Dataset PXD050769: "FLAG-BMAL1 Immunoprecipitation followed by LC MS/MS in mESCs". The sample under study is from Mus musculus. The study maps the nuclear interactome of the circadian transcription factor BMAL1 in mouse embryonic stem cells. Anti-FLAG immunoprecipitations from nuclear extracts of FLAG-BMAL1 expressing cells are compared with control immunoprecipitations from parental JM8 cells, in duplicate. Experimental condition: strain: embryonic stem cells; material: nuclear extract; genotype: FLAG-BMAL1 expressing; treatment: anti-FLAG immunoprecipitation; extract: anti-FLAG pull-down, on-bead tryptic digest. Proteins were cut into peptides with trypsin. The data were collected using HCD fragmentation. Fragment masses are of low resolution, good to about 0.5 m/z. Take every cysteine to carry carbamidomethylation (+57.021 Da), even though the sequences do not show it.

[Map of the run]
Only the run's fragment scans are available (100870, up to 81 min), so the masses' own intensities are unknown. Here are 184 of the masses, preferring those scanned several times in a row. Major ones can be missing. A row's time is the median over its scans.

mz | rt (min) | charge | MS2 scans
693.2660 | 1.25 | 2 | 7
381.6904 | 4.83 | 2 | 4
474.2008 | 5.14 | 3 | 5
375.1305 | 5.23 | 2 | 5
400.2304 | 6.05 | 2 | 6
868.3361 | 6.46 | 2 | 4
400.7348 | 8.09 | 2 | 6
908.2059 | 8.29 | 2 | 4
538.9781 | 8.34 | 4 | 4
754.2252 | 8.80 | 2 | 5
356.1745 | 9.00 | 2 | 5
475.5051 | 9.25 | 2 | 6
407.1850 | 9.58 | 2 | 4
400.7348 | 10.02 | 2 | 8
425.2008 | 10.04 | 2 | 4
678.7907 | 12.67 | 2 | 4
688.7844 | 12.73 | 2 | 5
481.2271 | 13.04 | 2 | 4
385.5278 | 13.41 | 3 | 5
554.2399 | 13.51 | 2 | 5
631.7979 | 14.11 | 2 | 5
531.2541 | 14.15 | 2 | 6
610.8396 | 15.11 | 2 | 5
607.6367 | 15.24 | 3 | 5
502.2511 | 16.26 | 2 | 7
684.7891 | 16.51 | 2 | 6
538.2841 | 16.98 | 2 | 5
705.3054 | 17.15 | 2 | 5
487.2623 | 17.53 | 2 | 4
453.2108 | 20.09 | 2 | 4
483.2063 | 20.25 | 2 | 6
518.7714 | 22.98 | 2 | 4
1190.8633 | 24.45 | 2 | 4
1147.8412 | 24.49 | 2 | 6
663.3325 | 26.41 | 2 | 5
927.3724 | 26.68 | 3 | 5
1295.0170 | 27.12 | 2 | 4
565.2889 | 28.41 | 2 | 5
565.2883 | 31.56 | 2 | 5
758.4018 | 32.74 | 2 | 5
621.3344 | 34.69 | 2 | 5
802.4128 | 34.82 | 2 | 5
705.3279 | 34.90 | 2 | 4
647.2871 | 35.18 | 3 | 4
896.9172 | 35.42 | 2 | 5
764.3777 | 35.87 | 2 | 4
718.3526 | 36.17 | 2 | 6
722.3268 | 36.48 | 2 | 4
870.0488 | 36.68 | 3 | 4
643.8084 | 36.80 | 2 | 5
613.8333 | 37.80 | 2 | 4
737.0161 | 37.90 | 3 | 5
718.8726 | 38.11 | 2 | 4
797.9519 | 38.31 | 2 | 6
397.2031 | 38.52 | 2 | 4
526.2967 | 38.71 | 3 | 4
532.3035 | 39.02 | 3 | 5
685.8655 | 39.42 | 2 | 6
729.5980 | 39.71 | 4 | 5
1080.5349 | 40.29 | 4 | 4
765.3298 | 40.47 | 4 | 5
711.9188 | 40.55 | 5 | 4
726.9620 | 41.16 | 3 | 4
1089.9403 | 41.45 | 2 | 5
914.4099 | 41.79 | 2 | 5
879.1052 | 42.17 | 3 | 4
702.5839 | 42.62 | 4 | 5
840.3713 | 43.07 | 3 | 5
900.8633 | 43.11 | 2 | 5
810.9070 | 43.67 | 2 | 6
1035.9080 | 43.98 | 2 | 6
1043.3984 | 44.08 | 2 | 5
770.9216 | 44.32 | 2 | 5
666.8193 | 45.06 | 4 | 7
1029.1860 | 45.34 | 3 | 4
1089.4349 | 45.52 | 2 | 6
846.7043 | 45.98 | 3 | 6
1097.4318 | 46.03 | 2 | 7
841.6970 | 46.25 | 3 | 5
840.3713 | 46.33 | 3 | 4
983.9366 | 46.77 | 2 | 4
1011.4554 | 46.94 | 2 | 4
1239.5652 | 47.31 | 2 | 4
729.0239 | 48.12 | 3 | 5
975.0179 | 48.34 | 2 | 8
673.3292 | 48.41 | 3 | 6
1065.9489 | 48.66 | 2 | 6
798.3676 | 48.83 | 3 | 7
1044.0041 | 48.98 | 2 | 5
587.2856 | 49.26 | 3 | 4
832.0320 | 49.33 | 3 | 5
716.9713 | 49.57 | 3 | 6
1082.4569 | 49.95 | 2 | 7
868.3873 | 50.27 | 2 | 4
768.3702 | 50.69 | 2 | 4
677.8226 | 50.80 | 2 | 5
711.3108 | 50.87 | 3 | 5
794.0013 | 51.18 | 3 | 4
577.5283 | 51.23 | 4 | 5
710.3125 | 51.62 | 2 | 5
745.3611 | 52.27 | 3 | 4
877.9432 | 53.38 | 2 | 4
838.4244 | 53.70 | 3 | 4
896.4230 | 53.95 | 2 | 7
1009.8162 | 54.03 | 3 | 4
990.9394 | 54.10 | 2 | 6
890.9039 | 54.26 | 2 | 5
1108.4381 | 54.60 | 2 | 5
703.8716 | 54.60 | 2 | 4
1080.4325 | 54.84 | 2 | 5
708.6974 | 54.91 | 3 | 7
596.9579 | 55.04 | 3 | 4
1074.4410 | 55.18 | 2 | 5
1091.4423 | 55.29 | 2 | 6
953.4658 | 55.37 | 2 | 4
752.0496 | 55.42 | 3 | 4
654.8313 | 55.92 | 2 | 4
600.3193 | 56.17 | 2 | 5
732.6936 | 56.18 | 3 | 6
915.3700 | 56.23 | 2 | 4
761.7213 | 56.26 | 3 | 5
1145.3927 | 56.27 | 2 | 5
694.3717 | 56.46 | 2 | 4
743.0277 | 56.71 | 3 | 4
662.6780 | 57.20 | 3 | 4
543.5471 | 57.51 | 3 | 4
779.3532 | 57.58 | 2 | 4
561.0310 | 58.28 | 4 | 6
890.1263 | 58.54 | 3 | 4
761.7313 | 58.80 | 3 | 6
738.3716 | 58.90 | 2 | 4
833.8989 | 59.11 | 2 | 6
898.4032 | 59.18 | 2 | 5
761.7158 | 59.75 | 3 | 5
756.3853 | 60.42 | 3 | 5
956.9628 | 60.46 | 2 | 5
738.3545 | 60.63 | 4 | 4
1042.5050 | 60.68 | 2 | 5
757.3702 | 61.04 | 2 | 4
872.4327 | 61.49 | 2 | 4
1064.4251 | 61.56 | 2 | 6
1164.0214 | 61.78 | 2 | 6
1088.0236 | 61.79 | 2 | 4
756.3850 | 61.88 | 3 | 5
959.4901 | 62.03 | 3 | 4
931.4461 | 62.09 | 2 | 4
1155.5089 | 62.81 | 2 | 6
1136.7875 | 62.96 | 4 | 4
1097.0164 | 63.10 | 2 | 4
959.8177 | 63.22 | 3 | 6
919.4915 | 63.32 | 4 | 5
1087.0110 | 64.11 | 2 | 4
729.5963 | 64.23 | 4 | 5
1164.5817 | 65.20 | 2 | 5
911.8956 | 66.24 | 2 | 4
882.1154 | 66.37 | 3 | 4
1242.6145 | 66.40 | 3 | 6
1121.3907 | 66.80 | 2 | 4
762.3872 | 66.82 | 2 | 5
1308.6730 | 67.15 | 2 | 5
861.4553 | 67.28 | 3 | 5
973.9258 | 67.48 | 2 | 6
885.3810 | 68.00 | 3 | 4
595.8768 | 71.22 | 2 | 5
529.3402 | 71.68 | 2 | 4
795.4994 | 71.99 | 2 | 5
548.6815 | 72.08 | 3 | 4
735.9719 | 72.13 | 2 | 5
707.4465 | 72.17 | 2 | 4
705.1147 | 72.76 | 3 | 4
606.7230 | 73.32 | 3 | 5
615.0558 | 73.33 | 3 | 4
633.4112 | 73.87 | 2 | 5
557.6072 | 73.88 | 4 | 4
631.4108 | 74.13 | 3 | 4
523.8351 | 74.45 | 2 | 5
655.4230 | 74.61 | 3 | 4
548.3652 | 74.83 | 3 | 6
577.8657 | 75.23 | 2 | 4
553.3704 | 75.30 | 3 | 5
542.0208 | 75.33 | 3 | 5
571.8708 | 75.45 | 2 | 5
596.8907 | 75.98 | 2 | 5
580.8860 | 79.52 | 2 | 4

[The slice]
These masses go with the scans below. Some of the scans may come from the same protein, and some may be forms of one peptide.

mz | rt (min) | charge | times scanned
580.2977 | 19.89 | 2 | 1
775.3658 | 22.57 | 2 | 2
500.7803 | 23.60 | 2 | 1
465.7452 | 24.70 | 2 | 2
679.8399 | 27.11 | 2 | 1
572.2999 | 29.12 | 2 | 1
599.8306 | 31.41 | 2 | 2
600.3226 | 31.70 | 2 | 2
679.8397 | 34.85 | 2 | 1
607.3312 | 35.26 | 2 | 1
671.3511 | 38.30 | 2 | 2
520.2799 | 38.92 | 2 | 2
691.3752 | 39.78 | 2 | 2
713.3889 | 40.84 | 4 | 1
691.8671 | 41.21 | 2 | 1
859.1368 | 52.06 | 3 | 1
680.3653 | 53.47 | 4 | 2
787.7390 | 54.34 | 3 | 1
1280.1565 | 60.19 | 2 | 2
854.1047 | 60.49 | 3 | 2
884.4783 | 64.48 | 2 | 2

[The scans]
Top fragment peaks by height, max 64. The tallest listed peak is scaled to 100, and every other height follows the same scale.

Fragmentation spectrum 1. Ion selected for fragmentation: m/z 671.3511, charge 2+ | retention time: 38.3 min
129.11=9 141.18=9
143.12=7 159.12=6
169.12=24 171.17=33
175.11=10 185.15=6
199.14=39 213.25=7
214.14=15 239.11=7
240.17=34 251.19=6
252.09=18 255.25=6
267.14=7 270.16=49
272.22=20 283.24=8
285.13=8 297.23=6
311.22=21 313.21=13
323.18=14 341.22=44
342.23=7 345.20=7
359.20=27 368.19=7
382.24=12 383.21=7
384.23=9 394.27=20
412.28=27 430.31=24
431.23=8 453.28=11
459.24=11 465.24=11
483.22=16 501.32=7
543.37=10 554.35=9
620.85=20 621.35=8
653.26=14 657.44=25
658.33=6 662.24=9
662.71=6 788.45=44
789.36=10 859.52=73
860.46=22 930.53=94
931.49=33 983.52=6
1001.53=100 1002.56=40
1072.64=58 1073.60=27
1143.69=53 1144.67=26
Matched peaks:
a2 171.17
y1 175.11
b2 199.14
b3-H2O 252.09
y2-NH3 255.25
b3 270.16
y2 272.22
a4 313.21
b4-H2O 323.18
b4 341.22
y3 359.20
a5 384.23
b5-H2O 394.27
b5 412.28
y4 430.31
y4 13C 431.23
b6-H2O 465.24
b6 483.22
y10 2+ 501.32
y5 543.37
b7 554.35
y13 2+ 620.85
y6 657.44
y6 13C 658.33
prec-H2O 2+ 662.24
y7 788.45
y7 13C 789.36
y8 859.52
y8 13C 860.46
y9 930.53
y9 13C 931.49
y10 1001.53
y10 13C 1002.56
y11 1072.64
y11 13C 1073.60
y12 1143.69
y12 13C 1144.67
Top hit: TPAAAAAMNLASPR (confident, 99%)
From: Serine/arginine repetitive matrix protein 2 (Srrm2, Q8BTI8)

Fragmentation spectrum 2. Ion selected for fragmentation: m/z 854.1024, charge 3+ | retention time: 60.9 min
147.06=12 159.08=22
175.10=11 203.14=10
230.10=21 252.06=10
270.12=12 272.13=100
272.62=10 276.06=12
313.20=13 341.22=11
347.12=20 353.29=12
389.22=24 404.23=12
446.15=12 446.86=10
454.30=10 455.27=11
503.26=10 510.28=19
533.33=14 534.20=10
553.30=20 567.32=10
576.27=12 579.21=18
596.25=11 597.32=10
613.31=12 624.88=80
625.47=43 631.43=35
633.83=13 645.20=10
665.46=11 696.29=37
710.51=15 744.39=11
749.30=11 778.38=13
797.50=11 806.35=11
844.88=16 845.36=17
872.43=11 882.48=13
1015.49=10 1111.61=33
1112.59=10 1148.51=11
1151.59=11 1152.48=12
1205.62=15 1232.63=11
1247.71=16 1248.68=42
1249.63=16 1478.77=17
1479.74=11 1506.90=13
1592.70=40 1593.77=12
Matched peaks:
y1 175.10
b3 270.12
b4 341.22
b5 454.30
y5 533.33
b7 596.25
y12 2+ 624.88
y6 696.29
y8 882.48
y11 1151.59
y12 1248.68
y12 13C 1249.63
b17 1506.90
Top hit: TPAALAALSLTGSGTPPTAAN(deam)YPSSSR (probable, 90%)
From: Serine/arginine repetitive matrix protein 2 (Srrm2, Q8BTI8)

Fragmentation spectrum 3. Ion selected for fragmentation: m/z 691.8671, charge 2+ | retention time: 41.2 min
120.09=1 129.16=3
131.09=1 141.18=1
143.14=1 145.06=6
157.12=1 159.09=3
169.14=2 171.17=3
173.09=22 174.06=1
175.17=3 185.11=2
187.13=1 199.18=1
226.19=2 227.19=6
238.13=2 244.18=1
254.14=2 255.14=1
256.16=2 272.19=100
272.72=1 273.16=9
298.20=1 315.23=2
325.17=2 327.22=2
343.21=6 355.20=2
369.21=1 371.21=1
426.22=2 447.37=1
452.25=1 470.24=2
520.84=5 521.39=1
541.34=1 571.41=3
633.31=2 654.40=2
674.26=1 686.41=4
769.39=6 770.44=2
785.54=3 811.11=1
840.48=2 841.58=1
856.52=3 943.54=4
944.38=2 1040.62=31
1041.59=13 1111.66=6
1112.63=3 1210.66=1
Matched peaks:
a2 145.06
b2 173.09
y1 175.17
y2 or b3 272.19
a4 315.23
b4 343.21
y10 2+ 520.84
y5 571.41
y6 686.41
y7 785.54
y8 856.52
y9 943.54
y9 13C 944.38
y10 1040.62
y10 13C 1041.59
Top hit: TAVAPSAVN(deam)LADPR (likely, 70%)
From: Serine/arginine repetitive matrix protein 2 (Srrm2, Q8BTI8), if the peptide is right

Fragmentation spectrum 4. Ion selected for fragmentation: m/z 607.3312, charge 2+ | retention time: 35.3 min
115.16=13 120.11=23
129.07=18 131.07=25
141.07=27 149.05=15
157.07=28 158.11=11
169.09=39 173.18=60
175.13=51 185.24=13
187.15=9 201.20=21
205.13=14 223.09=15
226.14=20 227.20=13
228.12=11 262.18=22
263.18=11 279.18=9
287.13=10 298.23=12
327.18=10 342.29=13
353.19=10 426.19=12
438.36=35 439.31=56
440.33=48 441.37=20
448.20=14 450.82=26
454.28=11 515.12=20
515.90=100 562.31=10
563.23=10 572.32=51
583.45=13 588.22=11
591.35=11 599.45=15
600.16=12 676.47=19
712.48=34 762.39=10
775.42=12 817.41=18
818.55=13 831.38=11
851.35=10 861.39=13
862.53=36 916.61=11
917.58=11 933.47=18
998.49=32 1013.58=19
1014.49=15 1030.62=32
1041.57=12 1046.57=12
Matched peaks:
a2 or y1-H2O 157.07
y1 175.13
b2 185.24
y2 262.18
b4 353.19
y4 448.20
y8 861.39
Top hit: AIPASVNLADSR (likely, 65%)
From: Serine/arginine repetitive matrix protein 2 (Srrm2, Q8BTI8), if the peptide is right

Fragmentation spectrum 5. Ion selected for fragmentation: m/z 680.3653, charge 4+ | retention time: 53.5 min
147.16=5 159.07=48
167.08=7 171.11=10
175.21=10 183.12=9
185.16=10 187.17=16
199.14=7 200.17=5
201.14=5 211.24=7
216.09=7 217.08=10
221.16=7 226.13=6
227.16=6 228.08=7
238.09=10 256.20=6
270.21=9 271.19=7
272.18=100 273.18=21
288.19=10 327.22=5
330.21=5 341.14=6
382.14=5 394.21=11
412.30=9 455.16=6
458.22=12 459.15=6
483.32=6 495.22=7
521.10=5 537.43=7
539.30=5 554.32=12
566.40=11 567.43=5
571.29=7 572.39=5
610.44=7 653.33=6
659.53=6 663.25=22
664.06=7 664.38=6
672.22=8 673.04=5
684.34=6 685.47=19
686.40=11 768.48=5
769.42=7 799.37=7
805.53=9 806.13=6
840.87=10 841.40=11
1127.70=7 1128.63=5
Matched peaks:
a2 or b4 2+ 171.11
y1 175.21
b2 199.14
b3 270.21
y2 272.18
b4 341.14
b5-H2O 394.21
b5 412.30
y4 458.22
b6 483.32
b7 554.32
y5 571.29
y6 685.47
y6 13C 686.40
b9 799.37
y26 3+ or b18 2+ 840.87
Top hit: TPAAAAAMNLASPR(me)TAVAPSAVNLADPR (unlikely, 30%)
From: Serine/arginine repetitive matrix protein 2 (Srrm2, Q8BTI8), if the peptide is right

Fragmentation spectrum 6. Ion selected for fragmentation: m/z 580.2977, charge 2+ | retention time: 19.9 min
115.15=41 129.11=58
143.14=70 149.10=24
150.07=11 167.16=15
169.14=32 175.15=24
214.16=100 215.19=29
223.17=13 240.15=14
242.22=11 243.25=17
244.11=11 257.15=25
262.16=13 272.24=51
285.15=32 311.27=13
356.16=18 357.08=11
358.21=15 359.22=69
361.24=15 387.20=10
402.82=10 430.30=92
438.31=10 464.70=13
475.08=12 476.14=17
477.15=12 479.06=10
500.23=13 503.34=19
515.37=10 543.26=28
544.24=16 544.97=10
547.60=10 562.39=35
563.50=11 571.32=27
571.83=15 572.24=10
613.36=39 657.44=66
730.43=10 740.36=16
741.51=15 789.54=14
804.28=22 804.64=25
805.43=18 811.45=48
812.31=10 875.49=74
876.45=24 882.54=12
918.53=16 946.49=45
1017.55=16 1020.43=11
Compared with scan 1, the neutral mass is about 182.11 Da lighter. The peaks in common include that scan's y1, y2, y3, y4, y5 and y6.
Matched peaks:
a2 115.15
b2 143.14
y1 175.15
b3 214.16
a4 257.15
y2 272.24
b4 285.15
b5 356.16
y3 359.22
y7 2+ 402.82
y4 430.30
y8 2+ 438.31
b6 503.34
y5 543.26
y11 2+ 544.97
prec-H2O 2+ 571.32
y6 657.44
b8 730.43
y8 875.49
y8 13C 876.45
y9 946.49
y10 1017.55
Top hit: AAAAAM(ox)NLASPR (confident, 99%)
From: Serine/arginine repetitive matrix protein 2 (Srrm2, Q8BTI8)

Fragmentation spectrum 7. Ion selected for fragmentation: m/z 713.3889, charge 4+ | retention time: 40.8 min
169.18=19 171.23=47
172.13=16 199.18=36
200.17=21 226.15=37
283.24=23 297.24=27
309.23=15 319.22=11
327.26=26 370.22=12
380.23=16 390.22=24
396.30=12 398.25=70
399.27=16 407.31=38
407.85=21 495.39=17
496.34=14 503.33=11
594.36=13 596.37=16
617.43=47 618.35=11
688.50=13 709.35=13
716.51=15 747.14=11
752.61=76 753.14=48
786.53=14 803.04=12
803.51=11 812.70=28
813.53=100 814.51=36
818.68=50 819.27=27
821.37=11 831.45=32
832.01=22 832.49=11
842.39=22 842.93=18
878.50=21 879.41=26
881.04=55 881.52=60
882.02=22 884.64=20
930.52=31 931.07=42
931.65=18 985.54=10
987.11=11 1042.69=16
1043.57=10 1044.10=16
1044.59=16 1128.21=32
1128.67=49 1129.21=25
Matched peaks:
a2 171.23
b2 199.18
b3-H2O or y6 2+ 309.23
y3 319.22
b3 327.26
a4 370.22
b4-H2O 380.23
y4 390.22
b4 398.25
b4 13C 399.27
y8 2+ 407.31
b5 495.39
y5 503.33
b6 596.37
y6 617.43
y6 13C 618.35
y7 716.51
y23 3+ 752.61
y16 2+ 803.04
y8 813.53
y8 13C 814.51
y25 3+ 818.68
y17 2+ 831.45
y26 3+ 842.39
b9 878.50
y18 2+ 881.04
y9 884.64
y19 2+ 930.52
y10 985.54
y20 2+ 987.11
y11 1042.69
y11 13C 1043.57
y21 2+ 1044.10
y23 2+ 1128.21
Top hit: TPQAPTPANLVVGPR(me)SAHGTAPVNIAGSR (likely, 80%)
From: Serine/arginine repetitive matrix protein 2 (Srrm2, Q8BTI8), if the peptide is right

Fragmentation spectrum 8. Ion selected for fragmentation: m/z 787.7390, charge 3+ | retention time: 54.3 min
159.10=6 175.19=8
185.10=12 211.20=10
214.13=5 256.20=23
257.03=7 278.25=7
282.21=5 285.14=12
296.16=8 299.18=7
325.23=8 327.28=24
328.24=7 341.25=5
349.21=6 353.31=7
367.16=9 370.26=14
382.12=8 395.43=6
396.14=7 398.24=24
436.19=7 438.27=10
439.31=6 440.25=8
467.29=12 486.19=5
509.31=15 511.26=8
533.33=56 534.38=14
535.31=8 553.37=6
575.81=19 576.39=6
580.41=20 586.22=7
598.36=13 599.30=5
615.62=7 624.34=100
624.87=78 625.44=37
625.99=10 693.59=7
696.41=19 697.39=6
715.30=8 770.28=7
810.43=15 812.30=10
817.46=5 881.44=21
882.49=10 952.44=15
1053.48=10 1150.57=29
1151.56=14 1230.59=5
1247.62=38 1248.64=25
Relative to scan 2, this peptide measures about 199.09 Da lighter. Shared peaks include that scan's y5 and y6. Moved by the same mass: that scan's y11 to 952.44 (y9 here).
Matched peaks:
b3 256.20
b4 327.28
y3 349.21
a5 370.26
b5 398.24
y4 436.19
b6 511.26
y5 533.33
y5 13C 534.38
y11 2+ 575.81
b7-H2O 580.41
b7 598.36
b7 13C 599.30
y12 2+ 624.34
y6 696.41
y6 13C 697.39
y7 810.43
y8 881.44
y9 952.44
y10 1053.48
y11 1150.57
y11 13C 1151.56
y12-NH3 1230.59
y12 1247.62
y12 13C 1248.64
Top hit: AALAALSLTGSGTPPTAANYPSSSR (confident, 99%)
From: Serine/arginine repetitive matrix protein 2 (Srrm2, Q8BTI8)

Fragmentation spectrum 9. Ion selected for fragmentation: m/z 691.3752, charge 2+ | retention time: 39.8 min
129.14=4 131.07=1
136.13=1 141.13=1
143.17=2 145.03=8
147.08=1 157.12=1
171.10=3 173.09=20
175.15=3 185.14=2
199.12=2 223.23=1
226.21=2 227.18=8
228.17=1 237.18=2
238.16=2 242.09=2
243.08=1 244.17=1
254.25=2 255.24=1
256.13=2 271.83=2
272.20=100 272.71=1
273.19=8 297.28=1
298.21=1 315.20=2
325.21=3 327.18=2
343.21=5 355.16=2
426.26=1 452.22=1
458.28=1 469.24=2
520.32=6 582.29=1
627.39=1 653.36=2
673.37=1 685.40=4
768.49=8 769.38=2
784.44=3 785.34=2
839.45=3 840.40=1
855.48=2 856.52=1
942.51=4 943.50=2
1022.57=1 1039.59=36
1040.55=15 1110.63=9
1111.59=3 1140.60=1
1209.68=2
Matched peaks:
a2 145.03
b2 173.09
y1 175.15
y2 or b3 272.20
b4-H2O 325.21
b4 343.21
y10 2+ 520.32
y6 685.40
y7 784.44
y7 13C 785.34
y8 855.48
y8 13C 856.52
y9 942.51
y9 13C 943.50
y10 1039.59
y10 13C 1040.55
y11 or b12 1110.63
Top hit: TAVAPSAVNLADPR (confident, 99%)
From: Serine/arginine repetitive matrix protein 2 (Srrm2, Q8BTI8)

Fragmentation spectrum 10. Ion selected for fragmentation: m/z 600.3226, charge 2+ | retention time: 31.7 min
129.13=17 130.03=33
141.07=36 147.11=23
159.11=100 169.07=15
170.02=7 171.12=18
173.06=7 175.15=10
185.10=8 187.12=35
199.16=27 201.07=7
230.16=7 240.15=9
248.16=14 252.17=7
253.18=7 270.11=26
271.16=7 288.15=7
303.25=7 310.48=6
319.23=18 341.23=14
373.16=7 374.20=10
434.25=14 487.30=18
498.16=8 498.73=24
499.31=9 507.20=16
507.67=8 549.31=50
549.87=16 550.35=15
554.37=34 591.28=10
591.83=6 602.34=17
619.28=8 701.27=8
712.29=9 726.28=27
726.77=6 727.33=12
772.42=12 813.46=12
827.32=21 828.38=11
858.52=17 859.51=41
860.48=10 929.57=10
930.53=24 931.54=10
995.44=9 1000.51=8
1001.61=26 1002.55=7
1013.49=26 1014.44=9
Matched peaks:
a2 171.12
y1 175.15
b2 199.16
b3-H2O 252.17
b3-NH3 253.18
b3 270.11
y3 303.25
b4 341.23
y4 374.20
y5 487.30
b6 499.31
y12 2+ 549.87
prec-H2O 2+ 591.28
y6 602.34
y7 701.27
y8 772.42
y9 859.51
y9 13C 860.48
y10 930.53
y10 13C 931.54
y11 1001.61
y11 13C 1002.55
Top hit: TPAASAVN(deam)LAGAR (confident, 99%)
From: Serine/arginine repetitive matrix protein 2 (Srrm2, Q8BTI8)

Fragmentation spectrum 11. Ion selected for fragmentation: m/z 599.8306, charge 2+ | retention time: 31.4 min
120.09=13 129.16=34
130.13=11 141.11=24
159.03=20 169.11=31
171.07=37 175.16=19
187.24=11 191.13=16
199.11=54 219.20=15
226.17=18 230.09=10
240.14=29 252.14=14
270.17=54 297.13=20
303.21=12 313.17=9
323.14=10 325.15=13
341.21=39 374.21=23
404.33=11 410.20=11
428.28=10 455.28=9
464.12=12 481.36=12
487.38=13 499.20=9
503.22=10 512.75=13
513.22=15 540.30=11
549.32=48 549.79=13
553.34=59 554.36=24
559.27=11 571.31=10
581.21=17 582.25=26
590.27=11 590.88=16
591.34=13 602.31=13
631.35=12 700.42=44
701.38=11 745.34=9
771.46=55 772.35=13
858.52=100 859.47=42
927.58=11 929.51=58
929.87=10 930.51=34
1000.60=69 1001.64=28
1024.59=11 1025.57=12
Against scan 10, the neutral mass is about 0.98 Da lighter. The peaks in common include scan 10's b2, b3, b4, b6, y1, y3, y4 and y5.
Matched peaks:
a2 171.07
y1 175.16
b2 199.11
b3-H2O 252.14
b3 270.17
y3 303.21
a4 313.17
b4-H2O 323.14
b4 341.21
y4 374.21
b5-H2O 410.20
b5 428.28
y5 487.38
b6 499.20
y12 2+ 549.32
prec-H2O 2+ 590.88
y7 700.42
y7 13C 701.38
y8 771.46
y8 13C 772.35
y9 858.52
y9 13C 859.47
y10 929.51
y11 1000.60
y11 13C 1001.64
b12 1024.59
Top hit: TPAASAVNLAGAR (confident, 99%)
From: Serine/arginine repetitive matrix protein 2 (Srrm2, Q8BTI8)

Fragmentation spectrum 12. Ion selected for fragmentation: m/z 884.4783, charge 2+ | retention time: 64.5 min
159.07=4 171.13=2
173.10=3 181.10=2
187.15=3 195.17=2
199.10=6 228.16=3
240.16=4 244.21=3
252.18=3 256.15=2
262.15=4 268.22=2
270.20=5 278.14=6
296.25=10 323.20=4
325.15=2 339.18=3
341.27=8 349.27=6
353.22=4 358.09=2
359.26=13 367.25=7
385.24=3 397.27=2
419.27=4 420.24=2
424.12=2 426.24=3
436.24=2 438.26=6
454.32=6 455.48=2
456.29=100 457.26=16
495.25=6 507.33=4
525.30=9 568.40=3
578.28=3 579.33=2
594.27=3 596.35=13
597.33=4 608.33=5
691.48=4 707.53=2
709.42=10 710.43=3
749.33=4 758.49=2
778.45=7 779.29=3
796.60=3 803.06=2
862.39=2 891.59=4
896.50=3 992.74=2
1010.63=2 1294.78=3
Relative to scan 2, this peptide measures about 792.34 Da lighter. Shared peaks include scan 2's b3, b4, b5 and b7. Moved by the same mass: that scan's y11 to 359.26 (y4 here), y12 to 456.29 (y5 here).
Matched peaks:
a2 171.13
b2-H2O 181.10
b2 199.10
y3-H2O 244.21
b3-H2O 252.18
y3 262.15
b3 270.20
b4-H2O 323.20
b4 341.27
y4 359.26
a5 426.24
b5-H2O 436.24
y5-H2O 438.26
b5 454.32
b5 13C 455.48
y5 456.29
y5 13C 457.26
b6-H2O 507.33
b6 525.30
a7 568.40
b7-H2O 578.28
b7 596.35
b8-H2O 691.48
b8 709.42
b8 13C 710.43
y9 758.49
b9-H2O 778.45
b9-H2O 13C 779.29
b9 796.60
b10-H2O 891.59
b11 1010.63
b15-H2O 1294.78
Top hit: TPAALAALSLTGSGTPPTAA (confident, 99%)
From: Serine/arginine repetitive matrix protein 2 (Srrm2, Q8BTI8)

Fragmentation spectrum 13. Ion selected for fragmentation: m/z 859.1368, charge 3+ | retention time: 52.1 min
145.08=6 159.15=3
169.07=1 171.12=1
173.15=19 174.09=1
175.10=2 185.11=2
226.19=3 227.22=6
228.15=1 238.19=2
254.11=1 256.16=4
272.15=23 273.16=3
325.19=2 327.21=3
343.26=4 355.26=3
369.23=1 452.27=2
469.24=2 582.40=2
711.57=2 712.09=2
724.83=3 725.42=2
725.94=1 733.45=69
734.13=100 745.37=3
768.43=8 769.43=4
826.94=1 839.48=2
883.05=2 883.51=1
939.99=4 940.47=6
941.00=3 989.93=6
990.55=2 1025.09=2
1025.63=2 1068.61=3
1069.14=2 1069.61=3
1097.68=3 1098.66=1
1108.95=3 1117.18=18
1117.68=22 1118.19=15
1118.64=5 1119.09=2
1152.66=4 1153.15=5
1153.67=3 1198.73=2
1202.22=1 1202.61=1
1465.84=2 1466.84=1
Relative to scan 9, the neutral mass is about 1193.65 Da heavier. Recurring here: that scan's b2 and b4. Shifted by that mass, divided by the ion's charge: that scan's y10 2+ to 1117.18 (y23 2+ here).
Matched peaks:
a2 145.08
b2 173.15
b3 272.15
b4 343.26
y15 2+ 733.45
y23 3+ 745.37
y19 2+ 939.99
y20 2+ 989.93
y22 2+ 1068.61
y12 1097.68
y12 13C 1098.66
y23 2+ 1117.18
y24 2+ 1152.66
y13 1198.73
y15 1465.84
y15 13C 1466.84
Top hit: TAVAPSAVNLADPR(me)TPAASAVNLAGAR (probable, 85%)
From: Serine/arginine repetitive matrix protein 2 (Srrm2, Q8BTI8)

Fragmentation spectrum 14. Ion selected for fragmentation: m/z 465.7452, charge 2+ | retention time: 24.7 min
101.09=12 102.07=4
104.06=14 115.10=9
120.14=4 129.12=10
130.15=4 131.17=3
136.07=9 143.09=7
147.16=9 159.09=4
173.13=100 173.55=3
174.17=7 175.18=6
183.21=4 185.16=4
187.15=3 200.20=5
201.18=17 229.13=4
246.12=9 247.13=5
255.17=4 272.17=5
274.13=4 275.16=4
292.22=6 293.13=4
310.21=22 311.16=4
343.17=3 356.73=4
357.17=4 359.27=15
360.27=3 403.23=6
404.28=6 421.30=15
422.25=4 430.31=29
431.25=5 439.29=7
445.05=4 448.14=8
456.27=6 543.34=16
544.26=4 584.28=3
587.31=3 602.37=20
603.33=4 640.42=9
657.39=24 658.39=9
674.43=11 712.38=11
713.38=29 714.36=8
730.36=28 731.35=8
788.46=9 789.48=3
Against scan 1, the neutral mass is about 411.21 Da lighter. Recurring here: scan 1's y1, y2, y3, y4, y5, y6 and y7. Moved by the same mass: that scan's b7 to 143.09 (b2 here).
Matched peaks:
imm(M) 104.06
a2 115.10
b2 143.09
y1 175.18
a3 246.12
y2-NH3 255.17
y2 272.17
b3 274.13
y3 359.27
y8-H2O 2+ 421.30
y4 430.31
y4 13C 431.25
y5 543.34
y5 13C 544.26
y6-NH3 640.42
y6 657.39
y6 13C 658.39
y7 788.46
y7 13C 789.48
Top hit: AAMNLASPR (confident, 99%)
From: Serine/arginine repetitive matrix protein 2 (Srrm2, Q8BTI8)

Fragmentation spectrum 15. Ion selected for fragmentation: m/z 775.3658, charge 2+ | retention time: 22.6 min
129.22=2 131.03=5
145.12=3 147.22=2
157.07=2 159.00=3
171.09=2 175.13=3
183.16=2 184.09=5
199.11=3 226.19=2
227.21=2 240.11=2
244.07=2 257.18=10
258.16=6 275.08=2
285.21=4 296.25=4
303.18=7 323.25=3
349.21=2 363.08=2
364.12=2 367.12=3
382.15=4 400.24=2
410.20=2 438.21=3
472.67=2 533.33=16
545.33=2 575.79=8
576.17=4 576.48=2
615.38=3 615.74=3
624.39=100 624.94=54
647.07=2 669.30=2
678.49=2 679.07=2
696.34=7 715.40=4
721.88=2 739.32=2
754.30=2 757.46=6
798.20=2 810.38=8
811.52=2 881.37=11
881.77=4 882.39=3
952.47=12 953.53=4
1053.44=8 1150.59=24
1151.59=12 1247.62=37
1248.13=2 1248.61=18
Relative to scan 8, this peptide measures about 811.48 Da lighter. Shared peaks include that scan's y7, y8, y9, y10, y11, y11 2+, y12 and y12 2+.
Matched peaks:
b2 145.12
y1 175.13
b3-H2O 184.09
y2-H2O 244.07
a4 275.08
b4-H2O 285.21
b4 303.18
y3 349.21
b5-H2O 382.15
b5 400.24
y5 533.33
y11 2+ 575.79
y12 2+ 624.39
b8 669.30
y6 696.34
y7 810.38
y7 13C 811.52
y8 881.37
y9 952.47
y9 13C 953.53
y10 1053.44
y11 1150.59
y11 13C 1151.59
y12 1247.62
Top hit: GSGTPPTAANYPSSSR (confident, 99%)
From: Serine/arginine repetitive matrix protein 2 (Srrm2, Q8BTI8)

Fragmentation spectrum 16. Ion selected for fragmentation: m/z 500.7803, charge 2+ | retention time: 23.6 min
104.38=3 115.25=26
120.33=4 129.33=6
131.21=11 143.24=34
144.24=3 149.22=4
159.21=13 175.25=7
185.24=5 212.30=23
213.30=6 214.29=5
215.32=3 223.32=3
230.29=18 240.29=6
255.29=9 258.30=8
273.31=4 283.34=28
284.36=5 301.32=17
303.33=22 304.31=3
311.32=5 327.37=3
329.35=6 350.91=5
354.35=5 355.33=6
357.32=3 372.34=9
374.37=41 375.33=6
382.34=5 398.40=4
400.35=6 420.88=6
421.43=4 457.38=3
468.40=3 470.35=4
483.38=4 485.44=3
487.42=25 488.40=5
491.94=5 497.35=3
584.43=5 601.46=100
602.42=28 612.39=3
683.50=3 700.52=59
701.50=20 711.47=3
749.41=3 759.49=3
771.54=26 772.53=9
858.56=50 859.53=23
Compared with scan 11, this peptide measures about 198.10 Da lighter. The peaks in common include that scan's y1, y3, y4, y5, y7, y8 and y9. Moved by the same mass: that scan's b4 to 143.24 (b2 here), b5 to 230.29 (b3 here).
Matched peaks:
a2 115.25
b2 143.24
y1 175.25
b3-H2O 212.30
b3 230.29
a4 273.31
b4-H2O 283.34
b4 or y6 2+ 301.32
y3 303.33
y4-NH3 357.32
a5 372.34
y4 374.37
y4 13C 375.33
b5-H2O 382.34
b5 400.35
y5-NH3 470.35
y5 487.42
y5 13C 488.40
b6-NH3 497.35
y6-NH3 584.43
y6 601.46
y6 13C 602.42
y7-NH3 683.50
y7 700.52
y7 13C 701.50
y8 771.54
y8 13C 772.53
y9 858.56
y9 13C 859.53
Top hit: AASAVNLAGAR (confident, 99%)
From: Serine/arginine repetitive matrix protein 2 (Srrm2, Q8BTI8)

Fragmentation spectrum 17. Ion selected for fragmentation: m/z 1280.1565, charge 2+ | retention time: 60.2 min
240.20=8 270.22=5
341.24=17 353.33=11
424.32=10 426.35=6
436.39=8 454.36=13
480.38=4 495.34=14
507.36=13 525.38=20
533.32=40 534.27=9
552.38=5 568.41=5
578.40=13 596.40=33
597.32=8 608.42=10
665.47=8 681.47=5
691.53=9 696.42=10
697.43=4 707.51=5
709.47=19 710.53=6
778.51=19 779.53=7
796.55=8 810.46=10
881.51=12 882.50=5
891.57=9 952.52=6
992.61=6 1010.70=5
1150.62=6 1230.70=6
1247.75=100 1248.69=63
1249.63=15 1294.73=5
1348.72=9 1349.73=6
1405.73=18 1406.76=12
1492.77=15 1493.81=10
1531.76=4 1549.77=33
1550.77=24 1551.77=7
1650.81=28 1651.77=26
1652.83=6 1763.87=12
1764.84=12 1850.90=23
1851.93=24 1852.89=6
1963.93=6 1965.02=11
Against scan 2, this peptide measures about 0.99 Da lighter. The peaks in common include that scan's b3, b4, b5, b7, y5 and y6.
Matched peaks:
b3 270.22
b4 341.24
a5 426.35
b5-H2O or y4 436.39
b5 454.36
b6-H2O 507.36
b6 525.38
y5 533.32
y5 13C 534.27
a7 568.41
b7-H2O 578.40
b7 596.40
b7 13C 597.32
a8 681.47
b8-H2O 691.53
y6 696.42
y6 13C 697.43
b8 709.47
b8 13C 710.53
b9-H2O 778.51
b9 796.55
y7 810.46
y8 881.51
b10-H2O 891.57
y9 952.52
b11-H2O 992.61
b11 1010.70
y11 1150.62
y12-NH3 1230.70
y12 1247.75
y12 13C 1248.69
b15-H2O 1294.73
y13 1348.72
y13 13C 1349.73
y14 1405.73
y14 13C 1406.76
y15 1492.77
y15 13C 1493.81
y16-H2O 1531.76
y16 1549.77
y16 13C 1550.77
y17 1650.81
y17 13C 1651.77
y18 1763.87
y18 13C 1764.84
y19 1850.90
y19 13C 1851.93
y20 1963.93
Top hit: TPAALAALSLTGSGTPPTAANYPSSSR (confident, 99%)
From: Serine/arginine repetitive matrix protein 2 (Srrm2, Q8BTI8)

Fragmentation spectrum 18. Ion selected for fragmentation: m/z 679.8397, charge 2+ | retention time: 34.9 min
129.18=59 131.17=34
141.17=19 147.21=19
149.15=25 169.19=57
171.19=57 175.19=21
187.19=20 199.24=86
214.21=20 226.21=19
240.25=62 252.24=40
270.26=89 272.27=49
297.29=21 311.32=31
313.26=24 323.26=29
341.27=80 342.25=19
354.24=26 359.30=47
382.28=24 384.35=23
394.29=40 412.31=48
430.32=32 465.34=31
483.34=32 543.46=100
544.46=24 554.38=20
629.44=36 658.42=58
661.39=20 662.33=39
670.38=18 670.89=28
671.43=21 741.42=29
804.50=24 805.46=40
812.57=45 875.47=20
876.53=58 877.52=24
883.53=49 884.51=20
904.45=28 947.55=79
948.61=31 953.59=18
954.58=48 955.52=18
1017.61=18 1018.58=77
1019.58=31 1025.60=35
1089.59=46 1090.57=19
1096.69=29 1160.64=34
Against scan 1, this peptide measures about 16.98 Da heavier. Shared peaks include scan 1's b5, b6, b7, y1, y2, y3, y4 and y5. Moved by the same mass: that scan's y7 to 805.46, y8 to 876.53, y9 to 947.55, y10 to 1018.58, y11 to 1089.59.
Matched peaks:
a2 171.19
y1 175.19
b2 199.24
b3-H2O 252.24
b3 270.26
y2 272.27
a4 313.26
b4-H2O 323.26
b4 341.27
y3 359.30
a5 384.35
b5-H2O 394.29
b5 412.31
y4 430.32
b6-H2O 465.34
b6 483.34
y5 543.46
y5 13C 544.46
b7 554.38
y13 2+ 629.44
y6 658.42
prec-H2O 2+ 670.89
y7 805.46
y8 876.53
y8 13C 877.52
y9 947.55
y9 13C 948.61
y10 1018.58
y10 13C 1019.58
y11 1089.59
y11 13C 1090.57
y12 1160.64
Top hit: TPAAAAAM(ox)N(deam)LASPR (confident, 98%)
From: Serine/arginine repetitive matrix protein 2 (Srrm2, Q8BTI8)

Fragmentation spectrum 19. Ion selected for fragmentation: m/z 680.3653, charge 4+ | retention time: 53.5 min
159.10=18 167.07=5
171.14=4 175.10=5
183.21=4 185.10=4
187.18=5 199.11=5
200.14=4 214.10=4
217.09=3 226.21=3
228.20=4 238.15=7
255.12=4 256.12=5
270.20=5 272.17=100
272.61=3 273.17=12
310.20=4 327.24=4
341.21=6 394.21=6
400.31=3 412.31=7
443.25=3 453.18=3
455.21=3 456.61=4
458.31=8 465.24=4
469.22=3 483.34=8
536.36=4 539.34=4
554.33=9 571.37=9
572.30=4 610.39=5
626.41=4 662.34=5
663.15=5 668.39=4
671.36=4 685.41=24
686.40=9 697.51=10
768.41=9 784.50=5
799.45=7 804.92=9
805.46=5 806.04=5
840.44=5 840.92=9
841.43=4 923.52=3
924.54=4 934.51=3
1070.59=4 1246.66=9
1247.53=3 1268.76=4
Relative to scan 1, this peptide measures about 1376.74 Da heavier. The peaks in common include that scan's b2, b3, b4, b5, b6, b7, y1 and y2.
Matched peaks:
y1 175.10
b2 199.11
b3 270.20
y2 272.17
b4 341.21
b5 412.31
y4 458.31
b6 483.34
b7-H2O 536.36
b7 554.33
y5 571.37
y5 13C 572.30
y6 or b8 685.41
y7 784.50
b9 799.45
b17 2+ 804.92
y26 3+ or b18 2+ 840.92
y9-H2O 924.54
b12 1070.59
Top hit: TPAAAAAMNLASPR(me)TAVAPSAVNLADPR (likely, 75%)
From: Serine/arginine repetitive matrix protein 2 (Srrm2, Q8BTI8), if the peptide is right

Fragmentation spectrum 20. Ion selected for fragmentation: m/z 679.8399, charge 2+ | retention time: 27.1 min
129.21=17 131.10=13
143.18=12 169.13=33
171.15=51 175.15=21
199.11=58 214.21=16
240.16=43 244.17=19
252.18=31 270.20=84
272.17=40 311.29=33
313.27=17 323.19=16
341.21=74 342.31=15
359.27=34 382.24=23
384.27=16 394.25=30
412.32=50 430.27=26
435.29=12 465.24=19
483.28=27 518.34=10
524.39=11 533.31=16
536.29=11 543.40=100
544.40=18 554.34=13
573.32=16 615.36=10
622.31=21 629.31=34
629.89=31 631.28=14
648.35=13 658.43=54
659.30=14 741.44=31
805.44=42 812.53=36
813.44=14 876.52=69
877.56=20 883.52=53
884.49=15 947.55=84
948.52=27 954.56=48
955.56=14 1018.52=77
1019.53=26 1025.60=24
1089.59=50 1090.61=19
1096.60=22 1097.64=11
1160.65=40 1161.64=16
Same precursor as scan 18, but 8 min earlier. Recurring here: that scan's y6, y7, y8, y9, y10, y11, y12 and y13 2+.
Matched peaks:
a2 171.15
y1 175.15
b2 199.11
b3-H2O 252.18
b3 270.20
y2 272.17
a4 313.27
b4-H2O 323.19
b4 341.21
y3 359.27
a5 384.27
b5-H2O 394.25
b5 412.32
y4 430.27
b6-H2O or y9-H2O 2+ 465.24
b6 483.28
b7-H2O 536.29
y5 543.40
y5 13C 544.40
b7 554.34
y13 2+ 629.31
y6 658.43
y6 13C 659.30
y7 805.44
y8 876.52
y8 13C 877.56
y9 947.55
y9 13C 948.52
y10 1018.52
y10 13C 1019.53
y11 1089.59
y11 13C 1090.61
y12 1160.65
y12 13C 1161.64
Top hit: TPAAAAAM(ox)N(deam)LASPR (confident, 98%)
From: Serine/arginine repetitive matrix protein 2 (Srrm2, Q8BTI8)

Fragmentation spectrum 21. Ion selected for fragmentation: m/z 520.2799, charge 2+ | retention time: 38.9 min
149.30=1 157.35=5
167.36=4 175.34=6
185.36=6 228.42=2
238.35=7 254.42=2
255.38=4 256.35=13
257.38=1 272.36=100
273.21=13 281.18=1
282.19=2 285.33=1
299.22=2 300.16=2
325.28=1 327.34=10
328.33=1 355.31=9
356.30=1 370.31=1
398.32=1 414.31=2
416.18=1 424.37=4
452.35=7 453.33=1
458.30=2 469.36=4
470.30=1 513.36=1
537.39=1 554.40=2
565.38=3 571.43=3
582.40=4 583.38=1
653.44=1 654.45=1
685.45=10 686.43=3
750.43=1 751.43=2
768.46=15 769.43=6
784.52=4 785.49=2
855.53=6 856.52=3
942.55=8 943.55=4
Relative to scan 9, the neutral mass is about 342.19 Da lighter. Shared peaks include scan 9's y1, y6, y7, y8 and y9.
Matched peaks:
y1 175.34
b3-H2O 238.35
b3 256.35
y2 272.36
a4 327.34
b4 355.31
b4 13C 356.30
b5-NH3 452.35
b5-NH3 13C 453.33
y4 458.30
b5 469.36
b5 13C 470.30
b6-NH3 565.38
y5 571.43
b6 582.40
b6 13C 583.38
b7 653.44
y6 685.45
y6 13C 686.43
b8 768.46
b8 13C 769.43
y7 784.52
y7 13C 785.49
y8 855.53
y8 13C 856.52
y9 942.55
y9 13C 943.55
Top hit: PSAVNLADPR (confident, 99%)
From: Serine/arginine repetitive matrix protein 2 (Srrm2, Q8BTI8)

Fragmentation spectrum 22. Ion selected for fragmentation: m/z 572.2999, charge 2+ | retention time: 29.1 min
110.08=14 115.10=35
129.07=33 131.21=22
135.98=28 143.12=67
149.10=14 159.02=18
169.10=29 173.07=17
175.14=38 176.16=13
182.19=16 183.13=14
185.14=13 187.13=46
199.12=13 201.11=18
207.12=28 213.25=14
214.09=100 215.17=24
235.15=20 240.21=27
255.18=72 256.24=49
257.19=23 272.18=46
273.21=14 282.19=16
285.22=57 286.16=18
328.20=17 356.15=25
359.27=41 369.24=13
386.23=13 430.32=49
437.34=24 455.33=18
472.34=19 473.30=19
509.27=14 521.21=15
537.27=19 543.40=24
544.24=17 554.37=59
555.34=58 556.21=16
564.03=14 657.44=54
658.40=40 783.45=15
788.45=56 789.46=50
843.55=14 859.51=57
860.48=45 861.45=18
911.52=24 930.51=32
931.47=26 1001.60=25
Compared with scan 6, this peptide measures about 16.00 Da lighter. Shared peaks include that scan's b4, b5, y1, y2, y3, y4, y5 and y6. Moved by the same mass: scan 6's y8 to 859.51, y9 to 930.51, y10 to 1001.60.
Matched peaks:
a2 115.10
b2 143.12
y1 175.14
b3 214.09
y2 272.18
b4 285.22
a5 328.20
b5 356.15
y3 359.27
y4 430.32
y5 543.40
y6 657.44
y7 788.45
y8 859.51
y9 930.51
y10 1001.60
Top hit: AAAAAMNLASPR (confident, 99%)
From: Serine/arginine repetitive matrix protein 2 (Srrm2, Q8BTI8)

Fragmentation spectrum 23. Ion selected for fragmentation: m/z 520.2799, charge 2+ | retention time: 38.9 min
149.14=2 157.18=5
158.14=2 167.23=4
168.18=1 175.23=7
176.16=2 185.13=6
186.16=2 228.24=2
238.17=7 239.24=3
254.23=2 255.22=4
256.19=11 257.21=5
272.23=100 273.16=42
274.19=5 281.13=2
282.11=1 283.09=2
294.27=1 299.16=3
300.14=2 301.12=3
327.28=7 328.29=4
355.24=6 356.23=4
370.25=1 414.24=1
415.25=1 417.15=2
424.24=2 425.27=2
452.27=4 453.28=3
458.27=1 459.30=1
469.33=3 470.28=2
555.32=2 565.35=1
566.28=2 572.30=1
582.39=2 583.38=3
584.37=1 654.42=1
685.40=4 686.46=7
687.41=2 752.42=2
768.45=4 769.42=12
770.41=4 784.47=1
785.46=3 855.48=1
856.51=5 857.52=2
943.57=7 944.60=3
The same precursor as scan 21 and at about the same time. Recurring here: that scan's b3, b4, b5, b8, y1, y2 and y6.
Matched peaks:
b2-H2O 167.23
y1 175.23
b2 185.13
b3-H2O 238.17
y2-NH3 255.22
b3 256.19
y2 272.23
a4 327.28
b4 355.24
b5-NH3 452.27
b5 469.33
y6 685.40
b8 768.45
Top hit: PSAVNLADPR (confident, 99%)
From: Serine/arginine repetitive matrix protein 2 (Srrm2, Q8BTI8)

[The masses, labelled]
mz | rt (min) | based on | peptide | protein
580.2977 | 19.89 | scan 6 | AAAAAM(ox)NLASPR | Srrm2
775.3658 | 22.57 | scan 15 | GSGTPPTAANYPSSSR | Srrm2
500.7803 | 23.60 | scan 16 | AASAVNLAGAR | Srrm2
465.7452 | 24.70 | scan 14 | AAMNLASPR | Srrm2
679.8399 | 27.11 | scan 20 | TPAAAAAM(ox)N(deam)LASPR | Srrm2
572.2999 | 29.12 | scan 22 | AAAAAMNLASPR | Srrm2
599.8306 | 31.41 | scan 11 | TPAASAVNLAGAR | Srrm2
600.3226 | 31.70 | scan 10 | TPAASAVN(deam)LAGAR | Srrm2
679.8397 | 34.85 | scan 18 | TPAAAAAM(ox)N(deam)LASPR | Srrm2
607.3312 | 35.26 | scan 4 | AIPASVNLADSR (uncertain) | Srrm2, if the peptide is right
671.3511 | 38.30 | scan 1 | TPAAAAAMNLASPR | Srrm2
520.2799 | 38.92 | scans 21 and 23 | PSAVNLADPR | Srrm2
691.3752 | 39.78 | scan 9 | TAVAPSAVNLADPR | Srrm2
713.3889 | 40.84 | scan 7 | TPQAPTPANLVVGPR(me)SAHGTAPVNIAGSR (uncertain) | Srrm2, if the peptide is right
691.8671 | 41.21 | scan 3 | TAVAPSAVN(deam)LADPR (uncertain) | Srrm2, if the peptide is right
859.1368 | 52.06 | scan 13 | TAVAPSAVNLADPR(me)TPAASAVNLAGAR | Srrm2
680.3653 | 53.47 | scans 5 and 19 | TPAAAAAMNLASPR(me)TAVAPSAVNLADPR (uncertain) | Srrm2, if the peptide is right
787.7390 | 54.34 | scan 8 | AALAALSLTGSGTPPTAANYPSSSR | Srrm2
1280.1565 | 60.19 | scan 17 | TPAALAALSLTGSGTPPTAANYPSSSR | Srrm2
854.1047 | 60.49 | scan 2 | TPAALAALSLTGSGTPPTAAN(deam)YPSSSR | Srrm2
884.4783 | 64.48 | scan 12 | TPAALAALSLTGSGTPPTAA | Srrm2

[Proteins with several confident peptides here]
- Scans 1, 2, 6, 8, 9, 10, 11, 12, 13, 14, 15, 16, 17, 18, 20, 21, 22 and 23: 12 peptides of Serine/arginine repetitive matrix protein 2 (Srrm2, Q8BTI8). These scans cover residues 2213-2280 of its 2703 residues. Scans 3, 4, 5, 7 and 19 may belong here too.